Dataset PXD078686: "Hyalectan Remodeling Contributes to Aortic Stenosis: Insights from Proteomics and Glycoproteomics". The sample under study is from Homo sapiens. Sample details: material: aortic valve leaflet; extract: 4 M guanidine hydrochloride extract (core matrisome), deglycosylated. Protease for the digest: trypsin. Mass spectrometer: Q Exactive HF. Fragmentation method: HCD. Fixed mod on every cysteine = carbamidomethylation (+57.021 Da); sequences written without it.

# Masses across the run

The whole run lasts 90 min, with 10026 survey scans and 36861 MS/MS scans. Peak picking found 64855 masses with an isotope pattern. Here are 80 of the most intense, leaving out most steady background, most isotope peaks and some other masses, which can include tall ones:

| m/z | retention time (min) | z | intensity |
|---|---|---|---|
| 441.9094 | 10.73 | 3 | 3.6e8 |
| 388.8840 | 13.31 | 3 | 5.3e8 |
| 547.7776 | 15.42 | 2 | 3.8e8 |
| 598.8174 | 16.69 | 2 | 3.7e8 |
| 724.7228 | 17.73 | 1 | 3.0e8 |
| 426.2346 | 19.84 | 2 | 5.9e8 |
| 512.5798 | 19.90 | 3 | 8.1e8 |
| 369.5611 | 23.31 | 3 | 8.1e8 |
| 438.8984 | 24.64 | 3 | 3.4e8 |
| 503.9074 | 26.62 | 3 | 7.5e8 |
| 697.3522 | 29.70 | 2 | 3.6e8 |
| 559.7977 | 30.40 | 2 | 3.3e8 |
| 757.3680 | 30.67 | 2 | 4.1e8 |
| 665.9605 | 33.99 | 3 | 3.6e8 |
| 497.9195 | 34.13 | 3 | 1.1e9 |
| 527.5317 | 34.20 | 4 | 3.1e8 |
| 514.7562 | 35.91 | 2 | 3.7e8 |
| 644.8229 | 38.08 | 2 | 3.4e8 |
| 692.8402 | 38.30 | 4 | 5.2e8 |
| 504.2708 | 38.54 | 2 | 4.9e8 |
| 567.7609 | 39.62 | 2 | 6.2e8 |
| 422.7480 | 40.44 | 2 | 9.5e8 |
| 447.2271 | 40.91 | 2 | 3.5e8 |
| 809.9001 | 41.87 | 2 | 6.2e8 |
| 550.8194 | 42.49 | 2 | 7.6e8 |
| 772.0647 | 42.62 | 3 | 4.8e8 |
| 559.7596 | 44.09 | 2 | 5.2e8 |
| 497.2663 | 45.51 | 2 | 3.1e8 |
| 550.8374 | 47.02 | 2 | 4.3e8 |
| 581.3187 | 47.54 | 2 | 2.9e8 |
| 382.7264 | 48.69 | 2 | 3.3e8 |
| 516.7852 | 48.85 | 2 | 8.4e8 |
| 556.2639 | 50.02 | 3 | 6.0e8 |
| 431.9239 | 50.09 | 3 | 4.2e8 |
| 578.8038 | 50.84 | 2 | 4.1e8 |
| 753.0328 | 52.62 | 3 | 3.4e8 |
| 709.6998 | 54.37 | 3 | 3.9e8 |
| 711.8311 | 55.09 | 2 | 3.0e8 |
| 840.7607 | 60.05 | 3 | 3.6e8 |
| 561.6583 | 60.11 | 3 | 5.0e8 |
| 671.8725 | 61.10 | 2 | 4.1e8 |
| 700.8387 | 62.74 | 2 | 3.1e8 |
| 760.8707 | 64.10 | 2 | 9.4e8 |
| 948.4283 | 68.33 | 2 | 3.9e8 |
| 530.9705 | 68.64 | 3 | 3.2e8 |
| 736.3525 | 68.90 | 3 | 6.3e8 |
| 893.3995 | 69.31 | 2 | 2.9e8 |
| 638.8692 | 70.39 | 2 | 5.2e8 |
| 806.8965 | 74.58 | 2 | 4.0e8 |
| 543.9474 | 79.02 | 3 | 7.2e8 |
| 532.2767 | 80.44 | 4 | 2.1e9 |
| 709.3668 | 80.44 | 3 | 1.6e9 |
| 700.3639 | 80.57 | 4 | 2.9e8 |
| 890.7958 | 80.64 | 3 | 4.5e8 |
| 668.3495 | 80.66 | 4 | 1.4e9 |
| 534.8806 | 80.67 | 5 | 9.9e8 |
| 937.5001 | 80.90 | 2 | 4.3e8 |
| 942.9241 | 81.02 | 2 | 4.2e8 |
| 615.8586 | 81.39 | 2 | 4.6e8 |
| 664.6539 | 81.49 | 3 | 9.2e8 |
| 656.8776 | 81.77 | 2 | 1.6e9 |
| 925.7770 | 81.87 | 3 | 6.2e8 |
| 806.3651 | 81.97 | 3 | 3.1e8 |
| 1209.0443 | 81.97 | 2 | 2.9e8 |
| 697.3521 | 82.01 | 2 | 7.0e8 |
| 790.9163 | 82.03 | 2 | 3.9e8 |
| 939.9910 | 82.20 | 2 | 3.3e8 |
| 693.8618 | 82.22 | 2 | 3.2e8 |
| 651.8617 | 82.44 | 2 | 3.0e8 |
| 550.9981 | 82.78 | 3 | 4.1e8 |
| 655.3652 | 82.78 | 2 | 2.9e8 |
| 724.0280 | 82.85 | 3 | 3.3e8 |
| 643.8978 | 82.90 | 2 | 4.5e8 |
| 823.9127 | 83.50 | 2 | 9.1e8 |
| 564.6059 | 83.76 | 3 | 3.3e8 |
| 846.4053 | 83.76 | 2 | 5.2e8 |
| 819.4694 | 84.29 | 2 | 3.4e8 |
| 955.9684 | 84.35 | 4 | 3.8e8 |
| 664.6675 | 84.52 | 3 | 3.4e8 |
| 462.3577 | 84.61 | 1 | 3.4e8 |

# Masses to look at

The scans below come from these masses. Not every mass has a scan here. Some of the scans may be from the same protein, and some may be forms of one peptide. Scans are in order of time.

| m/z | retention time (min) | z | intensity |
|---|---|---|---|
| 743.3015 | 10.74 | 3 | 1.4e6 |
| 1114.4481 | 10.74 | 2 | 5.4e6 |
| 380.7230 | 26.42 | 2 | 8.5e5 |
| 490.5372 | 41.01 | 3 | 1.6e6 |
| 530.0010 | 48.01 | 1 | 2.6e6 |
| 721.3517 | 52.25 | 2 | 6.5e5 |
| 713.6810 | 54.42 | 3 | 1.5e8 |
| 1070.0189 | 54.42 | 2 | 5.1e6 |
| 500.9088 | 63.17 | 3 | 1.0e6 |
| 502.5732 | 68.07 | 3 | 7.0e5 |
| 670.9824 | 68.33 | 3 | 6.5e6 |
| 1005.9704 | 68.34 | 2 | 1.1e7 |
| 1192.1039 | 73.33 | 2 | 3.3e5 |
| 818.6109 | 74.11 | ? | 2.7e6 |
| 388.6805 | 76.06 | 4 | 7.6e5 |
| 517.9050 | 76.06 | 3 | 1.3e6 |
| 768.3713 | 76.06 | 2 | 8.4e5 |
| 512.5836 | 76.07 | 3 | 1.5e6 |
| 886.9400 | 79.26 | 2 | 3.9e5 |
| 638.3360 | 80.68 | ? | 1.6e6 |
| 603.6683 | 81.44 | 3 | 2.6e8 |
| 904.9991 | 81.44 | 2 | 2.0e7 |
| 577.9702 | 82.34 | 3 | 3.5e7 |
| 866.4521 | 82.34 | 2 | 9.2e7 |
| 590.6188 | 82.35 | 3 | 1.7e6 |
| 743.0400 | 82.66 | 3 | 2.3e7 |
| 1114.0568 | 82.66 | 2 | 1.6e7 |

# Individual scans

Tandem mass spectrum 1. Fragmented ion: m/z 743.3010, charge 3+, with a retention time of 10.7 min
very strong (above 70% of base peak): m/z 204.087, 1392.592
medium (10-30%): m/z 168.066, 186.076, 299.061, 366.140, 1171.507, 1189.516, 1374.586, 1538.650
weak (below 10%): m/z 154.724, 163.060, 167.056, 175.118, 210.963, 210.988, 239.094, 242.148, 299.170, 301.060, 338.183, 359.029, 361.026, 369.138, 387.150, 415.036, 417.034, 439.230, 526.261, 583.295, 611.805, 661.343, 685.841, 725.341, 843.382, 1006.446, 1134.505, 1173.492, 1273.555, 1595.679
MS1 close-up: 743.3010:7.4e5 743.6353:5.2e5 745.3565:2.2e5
Peptide matches:
1. EEQYN[+1038.3751]STYR: 90%
Assignments:
HexNAc-2H2O: 168.066
y1: 175.118
HexNAc-H2O: 186.076
HexNAc: 204.087
y2: 338.183
HexHexNAc: 366.140
b3-H2O: 369.138
b3: 387.150
y3: 439.230
y4: 526.261
Y0: 1189.516
Y1: 1392.592
Y1+Fuc: 1538.650
Y2: 1595.679

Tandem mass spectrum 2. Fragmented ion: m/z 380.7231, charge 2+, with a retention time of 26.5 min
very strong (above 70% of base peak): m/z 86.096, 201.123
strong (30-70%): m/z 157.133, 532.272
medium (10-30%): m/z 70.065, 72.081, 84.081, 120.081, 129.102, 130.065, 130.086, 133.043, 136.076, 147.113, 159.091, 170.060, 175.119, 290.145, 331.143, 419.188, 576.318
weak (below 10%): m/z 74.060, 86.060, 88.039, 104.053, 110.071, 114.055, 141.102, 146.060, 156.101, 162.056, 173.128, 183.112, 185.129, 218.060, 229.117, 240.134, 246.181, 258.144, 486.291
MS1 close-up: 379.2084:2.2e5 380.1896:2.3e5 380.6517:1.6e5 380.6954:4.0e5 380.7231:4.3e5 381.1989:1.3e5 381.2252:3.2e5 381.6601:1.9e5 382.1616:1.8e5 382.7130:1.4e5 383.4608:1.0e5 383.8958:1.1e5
Peptide matches: no reliable match

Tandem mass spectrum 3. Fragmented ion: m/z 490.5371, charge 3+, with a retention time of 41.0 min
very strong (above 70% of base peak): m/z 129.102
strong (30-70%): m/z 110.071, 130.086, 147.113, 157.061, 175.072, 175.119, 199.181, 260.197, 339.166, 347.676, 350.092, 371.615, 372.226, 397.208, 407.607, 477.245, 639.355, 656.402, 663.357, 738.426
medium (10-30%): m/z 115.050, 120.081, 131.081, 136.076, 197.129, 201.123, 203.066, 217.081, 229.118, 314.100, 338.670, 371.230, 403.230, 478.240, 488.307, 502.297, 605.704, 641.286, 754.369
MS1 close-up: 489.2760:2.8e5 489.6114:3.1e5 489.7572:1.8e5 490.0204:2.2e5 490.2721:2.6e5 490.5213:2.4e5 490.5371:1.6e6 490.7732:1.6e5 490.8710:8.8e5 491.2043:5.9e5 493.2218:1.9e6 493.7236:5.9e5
Peptide matches:
1. SDDEVDDPAVELK with a calcium ion in place of two protons (+37.947 Da); the site is not settled: 40%
2. other: 60%
Assignments:
y1-H2O: 129.102
y1-NH3: 130.086
y1: 147.113
a2: 175.072
b2: 203.066
y2: 260.197
y3-H2O: 371.230
PAVE internal: 397.208
y4: 488.307
y6: 656.402

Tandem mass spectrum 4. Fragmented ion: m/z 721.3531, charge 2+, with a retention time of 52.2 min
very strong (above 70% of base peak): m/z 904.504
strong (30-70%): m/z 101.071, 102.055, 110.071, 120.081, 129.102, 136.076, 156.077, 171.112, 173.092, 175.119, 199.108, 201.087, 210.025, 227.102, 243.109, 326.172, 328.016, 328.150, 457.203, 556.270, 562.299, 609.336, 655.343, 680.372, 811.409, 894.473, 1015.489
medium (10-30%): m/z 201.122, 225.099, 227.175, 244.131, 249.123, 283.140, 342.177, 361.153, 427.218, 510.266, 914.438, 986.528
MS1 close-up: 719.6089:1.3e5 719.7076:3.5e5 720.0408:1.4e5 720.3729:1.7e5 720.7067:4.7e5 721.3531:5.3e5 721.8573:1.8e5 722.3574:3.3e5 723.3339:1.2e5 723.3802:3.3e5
Peptide matches:
1. TPEVTCVVVDVSH: 99%
Assignments:
imm E: 102.055
imm H: 110.071
y1: 156.077
a2: 171.112
b2: 199.108
y2-H2O: 225.099
y2: 243.109
PEV internal: 326.172
b3: 328.150
y3: 342.177
VTC internal: 361.153
b4: 427.218
y4: 457.203
y5: 556.270
y6: 655.343
y8: 914.438
y9: 1015.489

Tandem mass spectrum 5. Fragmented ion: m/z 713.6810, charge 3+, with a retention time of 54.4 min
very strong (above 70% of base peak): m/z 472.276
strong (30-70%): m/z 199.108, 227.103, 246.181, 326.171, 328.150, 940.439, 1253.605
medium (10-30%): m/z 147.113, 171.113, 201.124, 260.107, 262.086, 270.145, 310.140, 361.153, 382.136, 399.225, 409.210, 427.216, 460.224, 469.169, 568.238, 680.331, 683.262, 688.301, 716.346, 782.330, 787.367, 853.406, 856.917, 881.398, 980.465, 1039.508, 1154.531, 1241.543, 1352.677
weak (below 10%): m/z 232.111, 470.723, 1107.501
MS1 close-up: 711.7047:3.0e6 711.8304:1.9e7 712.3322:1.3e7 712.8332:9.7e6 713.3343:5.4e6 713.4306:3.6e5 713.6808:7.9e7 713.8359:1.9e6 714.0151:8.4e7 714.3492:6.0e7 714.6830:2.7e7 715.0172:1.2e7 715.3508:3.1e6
Against scan 4, the neutral mass is about 697.33 Da heavier. Shared peaks include that scan's b2, b3 and b4. Moved by the same mass: scan 4's y1 to 853.406 (y7 here), y2 to 940.439 (y8 here), y3 to 1039.508 (y9 here), y4 to 1154.531 (y10 here), y5 to 1253.605 (y11 here).
Peptide matches:
1. TPEVTCVVVDVSHEDPEVK: 99%
Assignments:
y1: 147.113
a2: 171.113
b2: 199.108
VT internal: 201.124
PE internal: 227.103
CV-CO internal: 232.111
y2: 246.181
CV internal: 260.107
TC internal: 262.086
b3-H2O: 310.140
PEV internal: 326.171
b3: 328.150
VTC internal: 361.153
HED internal: 382.136
a4: 399.225
b4-H2O: 409.210
b4: 427.216
VTCV internal: 460.224
SHED internal: 469.169
y8++: 470.723
y4: 472.276
b6: 688.301
y6: 716.346
b7: 787.367
y7: 853.406
y15++: 856.917
y8: 940.439
y9: 1039.508
y10: 1154.531
y11: 1253.605
y12: 1352.677

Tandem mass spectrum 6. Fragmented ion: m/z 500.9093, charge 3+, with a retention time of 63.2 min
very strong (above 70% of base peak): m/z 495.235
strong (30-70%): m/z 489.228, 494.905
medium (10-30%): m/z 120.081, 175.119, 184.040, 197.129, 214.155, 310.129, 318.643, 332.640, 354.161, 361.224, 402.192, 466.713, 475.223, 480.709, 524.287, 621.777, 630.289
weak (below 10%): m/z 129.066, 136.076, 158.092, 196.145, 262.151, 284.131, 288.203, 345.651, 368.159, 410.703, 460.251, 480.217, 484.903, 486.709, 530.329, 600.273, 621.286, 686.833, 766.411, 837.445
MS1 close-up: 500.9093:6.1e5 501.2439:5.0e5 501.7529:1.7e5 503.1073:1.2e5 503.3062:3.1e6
Peptide matches: none found

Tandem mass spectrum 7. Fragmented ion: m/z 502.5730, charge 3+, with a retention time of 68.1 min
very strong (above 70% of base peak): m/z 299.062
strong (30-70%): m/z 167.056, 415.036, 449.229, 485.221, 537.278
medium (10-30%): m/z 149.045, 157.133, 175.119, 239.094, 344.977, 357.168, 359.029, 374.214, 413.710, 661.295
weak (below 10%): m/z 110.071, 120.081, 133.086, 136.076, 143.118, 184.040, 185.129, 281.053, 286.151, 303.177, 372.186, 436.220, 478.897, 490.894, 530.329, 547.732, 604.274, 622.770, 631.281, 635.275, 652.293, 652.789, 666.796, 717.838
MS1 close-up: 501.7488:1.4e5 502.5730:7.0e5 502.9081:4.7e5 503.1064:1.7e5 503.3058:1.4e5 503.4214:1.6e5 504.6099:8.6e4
Peptide matches:
1. ALNLGYALDYAQR with a calcium ion in place of two protons (+37.947 Da); the site is not settled: 90%
Assignments:
imm Y: 136.076
a2: 157.133
y1: 175.119
b2: 185.129
y2-NH3: 286.151
y2: 303.177
y3: 374.214
y12+++: 478.897
y4: 537.278
y9++: 547.732
y10++: 604.274
y11-H2O++: 652.293
y11-NH3++: 652.789
y11++: 661.295
y12++: 717.838

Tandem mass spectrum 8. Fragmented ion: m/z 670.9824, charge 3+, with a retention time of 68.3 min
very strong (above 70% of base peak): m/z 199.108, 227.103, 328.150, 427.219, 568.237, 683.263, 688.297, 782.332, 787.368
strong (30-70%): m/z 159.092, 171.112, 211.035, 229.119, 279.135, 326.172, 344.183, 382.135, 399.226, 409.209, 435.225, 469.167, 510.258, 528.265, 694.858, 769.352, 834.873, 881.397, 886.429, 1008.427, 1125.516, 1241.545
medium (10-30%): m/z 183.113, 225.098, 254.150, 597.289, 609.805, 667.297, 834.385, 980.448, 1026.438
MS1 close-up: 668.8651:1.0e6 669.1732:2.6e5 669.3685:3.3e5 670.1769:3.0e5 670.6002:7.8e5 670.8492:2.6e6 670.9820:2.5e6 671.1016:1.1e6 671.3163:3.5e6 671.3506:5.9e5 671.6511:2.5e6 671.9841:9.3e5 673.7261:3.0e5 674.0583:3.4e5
Compared with scan 5, this peptide measures about 128.10 Da lighter. The peaks in common include that scan's b2, b3, b4, b6 and b7. Shifted by that mass: scan 5's y4 to 344.183 (y3 here), y10 to 1026.438 (y9 here), y11 to 1125.516 (y10 here).
Peptide matches:
1. TPEVTCVVVDVSHEDPEV: 99%
Assignments:
a2: 171.112
b2: 199.108
SH internal: 225.098
PE internal: 227.103
y2-H2O: 229.119
y3-H2O: 326.172
b3: 328.150
y3: 344.183
HED internal: 382.135
a4: 399.226
b4-H2O: 409.209
b4: 427.219
SHED internal: 469.167
b5-H2O: 510.258
b5: 528.265
b6: 688.297
b7-H2O: 769.352
b7: 787.368
b15++: 834.385
b8: 886.429
y9-H2O: 1008.427
y9: 1026.438
y10: 1125.516

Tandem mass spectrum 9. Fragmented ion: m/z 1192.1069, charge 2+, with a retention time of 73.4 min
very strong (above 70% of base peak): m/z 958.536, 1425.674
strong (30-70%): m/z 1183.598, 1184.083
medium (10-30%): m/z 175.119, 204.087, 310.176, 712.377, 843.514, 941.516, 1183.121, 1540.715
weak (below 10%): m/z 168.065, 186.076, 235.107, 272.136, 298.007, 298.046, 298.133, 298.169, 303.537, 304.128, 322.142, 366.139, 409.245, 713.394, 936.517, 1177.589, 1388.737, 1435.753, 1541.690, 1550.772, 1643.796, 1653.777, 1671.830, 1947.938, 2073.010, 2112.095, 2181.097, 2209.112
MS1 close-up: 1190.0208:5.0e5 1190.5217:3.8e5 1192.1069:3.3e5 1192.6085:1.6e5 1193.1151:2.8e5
Peptide matches:
1. RDVVFLIDGSQSAGPEFQYVR: 90%
Assignments:
y1: 175.119
b2: 272.136
y5: 712.377
b6-NH3: 713.394
b7: 843.514
b8-NH3: 941.516
b8: 958.536
prec-H2O++: 1183.121
prec-NH3++: 1183.598
b13: 1388.737
y13: 1425.674
y14: 1540.715
y15: 1653.777
b16: 1671.830
y19: 2112.095
a20: 2181.097
b20: 2209.112

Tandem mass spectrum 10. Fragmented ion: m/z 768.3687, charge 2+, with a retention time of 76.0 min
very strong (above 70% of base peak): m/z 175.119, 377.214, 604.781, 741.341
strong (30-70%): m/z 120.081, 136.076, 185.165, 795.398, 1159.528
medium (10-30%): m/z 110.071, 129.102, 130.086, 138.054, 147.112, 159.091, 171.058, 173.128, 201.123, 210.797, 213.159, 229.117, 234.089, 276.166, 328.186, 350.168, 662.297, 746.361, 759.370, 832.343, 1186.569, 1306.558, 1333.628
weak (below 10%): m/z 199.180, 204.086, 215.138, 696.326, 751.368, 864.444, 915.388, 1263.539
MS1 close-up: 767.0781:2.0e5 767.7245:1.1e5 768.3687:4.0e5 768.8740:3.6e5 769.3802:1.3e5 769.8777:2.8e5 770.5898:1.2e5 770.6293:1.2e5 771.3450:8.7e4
Peptide matches:
1. LVDYLDVGFDTTR and a sodium ion in place of a proton (+21.982 Da), position not fixed by the fragments: 90%
Assignments:
imm F: 120.081
imm Y: 136.076
y1: 175.119
a2: 185.165
LD-CO internal: 201.123
b2: 213.159
LD internal: 229.117
y2: 276.166
LDV internal: 328.186
b3: 350.168
y3: 377.214
y11++: 662.297
y6: 696.326
b6: 741.341
prec-H2O++: 759.370
y7: 795.398
b10: 1159.528
y10: 1186.569
y11-NH3: 1306.558

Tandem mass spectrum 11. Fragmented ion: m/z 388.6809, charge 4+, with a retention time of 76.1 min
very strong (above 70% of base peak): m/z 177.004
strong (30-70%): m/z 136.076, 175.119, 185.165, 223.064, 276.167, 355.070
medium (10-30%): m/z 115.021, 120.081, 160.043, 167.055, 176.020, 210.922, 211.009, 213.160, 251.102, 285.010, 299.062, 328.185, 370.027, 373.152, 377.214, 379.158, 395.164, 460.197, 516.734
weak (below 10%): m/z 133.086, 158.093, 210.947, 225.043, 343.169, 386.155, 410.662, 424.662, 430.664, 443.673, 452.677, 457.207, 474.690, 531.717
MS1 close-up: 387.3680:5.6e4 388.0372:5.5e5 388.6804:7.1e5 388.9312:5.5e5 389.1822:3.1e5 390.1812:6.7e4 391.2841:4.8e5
Relative to scan 10, the neutral mass is about 15.97 Da heavier. Shared peaks include that scan's b2, y1, y2 and y3.
Peptide matches:
1. LVDYLDVGFDTTR with a calcium ion in place of two protons (+37.947 Da); the site is not settled: 90%
Assignments:
imm F: 120.081
imm Y: 136.076
y1-NH3: 158.093
y1: 175.119
a2: 185.165
b2: 213.160
y2: 276.167
b3: 328.185
y3: 377.214
y8++: 474.690

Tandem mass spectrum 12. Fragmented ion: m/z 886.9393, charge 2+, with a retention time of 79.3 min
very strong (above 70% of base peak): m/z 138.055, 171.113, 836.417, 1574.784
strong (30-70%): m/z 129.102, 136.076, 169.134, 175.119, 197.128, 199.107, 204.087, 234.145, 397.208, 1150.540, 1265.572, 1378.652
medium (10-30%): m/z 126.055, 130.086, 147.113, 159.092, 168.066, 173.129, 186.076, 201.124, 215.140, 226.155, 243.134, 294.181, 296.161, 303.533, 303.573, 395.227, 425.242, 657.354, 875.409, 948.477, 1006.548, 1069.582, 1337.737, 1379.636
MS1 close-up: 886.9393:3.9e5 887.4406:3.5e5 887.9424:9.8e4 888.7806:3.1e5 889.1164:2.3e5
Peptide matches:
1. TPPVLDSDGSFFLYSK: 99%
Assignments:
y1-H2O: 129.102
y1-NH3: 130.086
imm Y: 136.076
y1: 147.113
PV-CO internal: 169.134
a2: 171.113
PV internal: 197.128
b2: 199.107
y2: 234.145
PPV internal: 294.181
b3: 296.161
b4: 395.227
y3: 397.208
PVLD internal: 425.242
y5: 657.354
y15++: 836.417
y8: 948.477
y10: 1150.540
y11: 1265.572
y12: 1378.652
y14: 1574.784

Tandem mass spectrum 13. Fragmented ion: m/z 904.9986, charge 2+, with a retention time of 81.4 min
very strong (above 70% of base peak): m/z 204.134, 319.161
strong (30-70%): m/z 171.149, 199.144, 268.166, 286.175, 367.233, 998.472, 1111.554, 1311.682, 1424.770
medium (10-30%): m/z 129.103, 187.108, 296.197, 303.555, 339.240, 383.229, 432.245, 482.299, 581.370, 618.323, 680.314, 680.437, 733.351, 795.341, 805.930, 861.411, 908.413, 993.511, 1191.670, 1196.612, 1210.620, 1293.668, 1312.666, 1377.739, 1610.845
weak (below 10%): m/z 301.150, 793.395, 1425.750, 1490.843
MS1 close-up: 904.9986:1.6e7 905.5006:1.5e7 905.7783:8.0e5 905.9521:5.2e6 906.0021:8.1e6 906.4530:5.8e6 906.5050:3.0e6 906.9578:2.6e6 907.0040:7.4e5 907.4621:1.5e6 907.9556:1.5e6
Peptide matches:
1. VVSVLTVLHQDWLN[+0.9840]GK: 99%
Assignments:
y1-H2O: 129.103
a2: 171.149
y2-NH3: 187.108
b2: 199.144
y2: 204.134
b3-H2O: 268.166
b3: 286.175
y3-H2O: 301.150
y3: 319.161
b4-H2O: 367.233
y4: 432.245
b6-H2O: 581.370
y5: 618.323
b7-H2O: 680.437
y6: 733.351
y14++: 805.930
y7: 861.411
y8: 998.472
y9: 1111.554
b11: 1191.670
y10: 1210.620
y11-H2O: 1293.668
y11: 1311.682
b12: 1377.739
b13: 1490.843
y14: 1610.845

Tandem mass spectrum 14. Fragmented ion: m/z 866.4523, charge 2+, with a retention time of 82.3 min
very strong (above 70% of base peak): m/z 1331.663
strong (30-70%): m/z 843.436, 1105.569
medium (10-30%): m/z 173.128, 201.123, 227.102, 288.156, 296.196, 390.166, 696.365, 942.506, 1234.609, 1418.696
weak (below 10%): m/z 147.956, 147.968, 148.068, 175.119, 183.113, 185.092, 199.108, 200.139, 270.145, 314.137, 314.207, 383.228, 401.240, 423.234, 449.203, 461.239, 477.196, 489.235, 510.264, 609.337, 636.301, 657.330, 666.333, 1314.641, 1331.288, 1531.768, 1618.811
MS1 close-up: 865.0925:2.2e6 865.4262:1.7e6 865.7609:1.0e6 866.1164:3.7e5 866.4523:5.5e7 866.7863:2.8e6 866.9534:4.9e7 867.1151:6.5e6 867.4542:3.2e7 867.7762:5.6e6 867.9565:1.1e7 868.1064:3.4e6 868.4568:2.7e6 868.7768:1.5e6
Peptide matches:
1. ISLSPEYVFSVSTFR: 99%
Assignments:
a2: 173.128
y1: 175.119
b2-H2O: 183.113
SP internal: 185.092
PE-CO internal: 199.108
b2: 201.123
PE internal: 227.102
SLS-H2O internal: 270.145
SLS internal: 288.156
b3-H2O: 296.196
SPE internal: 314.137
b3: 314.207
b4-H2O: 383.228
PEY internal: 390.166
b4: 401.240
y3: 423.234
SPEY internal: 477.196
PEYV internal: 489.235
y4: 510.264
y5: 609.337
PEYVF internal: 636.301
y11-H2O++: 657.330
y11++: 666.333
y6: 696.365
y7: 843.436
y8: 942.506
y9: 1105.569
y10: 1234.609
y11-NH3: 1314.641
y11: 1331.663
y12: 1418.696
y13: 1531.768
y14: 1618.811

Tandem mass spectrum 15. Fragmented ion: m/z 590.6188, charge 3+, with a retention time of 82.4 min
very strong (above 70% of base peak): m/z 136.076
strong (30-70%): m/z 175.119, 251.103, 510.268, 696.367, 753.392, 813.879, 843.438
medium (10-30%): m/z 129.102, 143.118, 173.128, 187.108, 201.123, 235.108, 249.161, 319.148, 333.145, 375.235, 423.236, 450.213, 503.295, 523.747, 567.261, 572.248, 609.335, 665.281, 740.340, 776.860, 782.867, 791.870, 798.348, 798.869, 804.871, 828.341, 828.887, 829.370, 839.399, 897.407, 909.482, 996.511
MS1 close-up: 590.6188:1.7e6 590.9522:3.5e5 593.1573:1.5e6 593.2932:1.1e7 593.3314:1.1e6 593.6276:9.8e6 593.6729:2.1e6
Relative to scan 14, this peptide measures about 37.94 Da heavier. Recurring here: scan 14's b2, y1, y3, y4, y5, y6 and y7.
Peptide matches:
1. ISLSPEYVFSVSTFR with a calcium ion in place of two protons (+37.947 Da); the site is not settled: 90%
Assignments:
imm Y: 136.076
a2: 173.128
y1: 175.119
SV internal: 187.108
b2: 201.123
FS internal: 235.108
y3: 423.236
y4: 510.268
y5: 609.335
b6: 665.281
y6: 696.367
y13-NH3++: 776.860
b7: 828.341
y14++: 828.887
y7: 843.438

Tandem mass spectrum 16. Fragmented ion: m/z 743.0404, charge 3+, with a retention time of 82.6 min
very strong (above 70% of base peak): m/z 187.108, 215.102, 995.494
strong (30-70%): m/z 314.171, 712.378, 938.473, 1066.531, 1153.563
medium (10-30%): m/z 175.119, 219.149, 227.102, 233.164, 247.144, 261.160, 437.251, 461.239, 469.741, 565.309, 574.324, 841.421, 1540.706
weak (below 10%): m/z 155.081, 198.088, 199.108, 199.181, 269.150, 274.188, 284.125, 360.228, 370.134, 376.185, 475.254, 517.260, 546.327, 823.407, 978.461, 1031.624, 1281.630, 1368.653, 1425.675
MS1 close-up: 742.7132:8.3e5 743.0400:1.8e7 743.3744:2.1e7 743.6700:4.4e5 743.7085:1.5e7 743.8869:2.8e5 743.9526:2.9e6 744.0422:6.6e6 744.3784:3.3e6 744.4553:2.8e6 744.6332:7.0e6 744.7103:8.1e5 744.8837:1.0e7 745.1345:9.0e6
Against scan 9, the neutral mass is about 156.10 Da lighter. Recurring here: scan 9's y1, y5, y13 and y14.
Peptide matches:
1. DVVFLIDGSQSAGPEFQYVR: 99%
Assignments:
GP internal: 155.081
y1: 175.119
a2: 187.108
PE-CO internal: 199.108
b2: 215.102
VF-CO internal: 219.149
PE internal: 227.102
FL-CO internal: 233.164
VF internal: 247.144
FL internal: 261.160
y2: 274.188
GPE internal: 284.125
b3: 314.171
VFL internal: 360.228
y3: 437.251
b4: 461.239
y7++: 469.741
a5: 546.327
y4: 565.309
b5: 574.324
y5: 712.378
y6-H2O: 823.407
y6: 841.421
y7: 938.473
y8-NH3: 978.461
y8: 995.494
y9: 1066.531
y10: 1153.563
y11: 1281.630
y12: 1368.653
y13: 1425.675
y14: 1540.706

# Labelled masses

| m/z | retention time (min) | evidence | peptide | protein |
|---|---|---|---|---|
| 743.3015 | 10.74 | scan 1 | EEQYN[+1038.3751]STYR | Immunoglobulin gamma-1 heavy chain (P0DOX5) (or a close relative) |
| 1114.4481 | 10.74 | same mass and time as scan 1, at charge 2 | EEQYN[+1038.3751]STYR | Immunoglobulin gamma-1 heavy chain (P0DOX5) (or a close relative) |
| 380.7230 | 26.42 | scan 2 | unknown | - |
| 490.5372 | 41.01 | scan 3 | SDDEVDDPAVELK with a calcium ion in place of two protons (+37.947 Da) (unlocalised) (only a guess) | COL6A3, if the peptide is right |
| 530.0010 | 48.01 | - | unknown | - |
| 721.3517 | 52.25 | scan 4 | TPEVTCVVVDVSH | Immunoglobulin gamma-1 heavy chain (P0DOX5) (or a close relative) |
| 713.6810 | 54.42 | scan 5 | TPEVTCVVVDVSHEDPEVK | Immunoglobulin gamma-1 heavy chain (P0DOX5) (or a close relative) |
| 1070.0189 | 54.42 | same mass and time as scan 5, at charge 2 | TPEVTCVVVDVSHEDPEVK | Immunoglobulin gamma-1 heavy chain (P0DOX5) (or a close relative) |
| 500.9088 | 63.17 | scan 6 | unknown | - |
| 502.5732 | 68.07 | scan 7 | ALNLGYALDYAQR with a calcium ion in place of two protons (+37.947 Da); the site is not settled | COL6A3 |
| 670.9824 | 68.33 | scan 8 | TPEVTCVVVDVSHEDPEV | Immunoglobulin gamma-1 heavy chain (P0DOX5) (or a close relative) |
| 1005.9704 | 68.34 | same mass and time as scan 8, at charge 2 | TPEVTCVVVDVSHEDPEV | Immunoglobulin gamma-1 heavy chain (P0DOX5) (or a close relative) |
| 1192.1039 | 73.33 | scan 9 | RDVVFLIDGSQSAGPEFQYVR | COL6A3 |
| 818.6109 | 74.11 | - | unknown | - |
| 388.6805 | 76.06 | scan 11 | LVDYLDVGFDTTR with a calcium ion in place of two protons (+37.947 Da) (unlocalised) | COL6A3 |
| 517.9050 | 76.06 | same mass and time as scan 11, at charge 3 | LVDYLDVGFDTTR + a calcium ion in place of two protons (+37.947 Da) (site open) | COL6A3 |
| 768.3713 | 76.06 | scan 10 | LVDYLDVGFDTTR plus a sodium ion in place of a proton (+21.982 Da), site not determined | COL6A3 |
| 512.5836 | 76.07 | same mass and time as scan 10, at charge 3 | LVDYLDVGFDTTR, carrying a sodium ion in place of a proton (+21.982 Da) at an undetermined site | COL6A3 |
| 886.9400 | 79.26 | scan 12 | TPPVLDSDGSFFLYSK | Immunoglobulin gamma-1 heavy chain (P0DOX5) (or a close relative) |
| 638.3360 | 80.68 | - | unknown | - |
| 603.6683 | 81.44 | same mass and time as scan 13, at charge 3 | VVSVLTVLHQDWLN[+0.9840]GK | Immunoglobulin gamma-1 heavy chain (P0DOX5) (or a close relative) |
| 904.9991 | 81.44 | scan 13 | VVSVLTVLHQDWLN[+0.9840]GK | Immunoglobulin gamma-1 heavy chain (P0DOX5) (or a close relative) |
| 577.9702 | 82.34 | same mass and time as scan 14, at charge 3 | ISLSPEYVFSVSTFR | COL6A3 |
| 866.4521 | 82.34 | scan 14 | ISLSPEYVFSVSTFR | COL6A3 |
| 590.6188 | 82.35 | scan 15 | ISLSPEYVFSVSTFR, carrying a calcium ion in place of two protons (+37.947 Da) at an undetermined site | COL6A3 |
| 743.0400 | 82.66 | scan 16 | DVVFLIDGSQSAGPEFQYVR | COL6A3 |
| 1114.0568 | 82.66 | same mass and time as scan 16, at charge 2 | DVVFLIDGSQSAGPEFQYVR | COL6A3 |

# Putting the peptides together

- Scans 1, 4, 5, 8, 12 and 13: 6 peptides of Immunoglobulin gamma-1 heavy chain (P0DOX5). These scans cover residues 258-276, 295-319 and 396-411 of its 449 residues. Each could also come from a close relative.
- Scans 7, 9, 10, 11, 14, 15 and 16: 5 peptides of Collagen alpha-3(VI) chain (COL6A3, P12111). These scans cover residues 913-925, 1232-1252, 1258-1270 and 1381-1395 of its 3177 residues. Scan 3 may belong here too.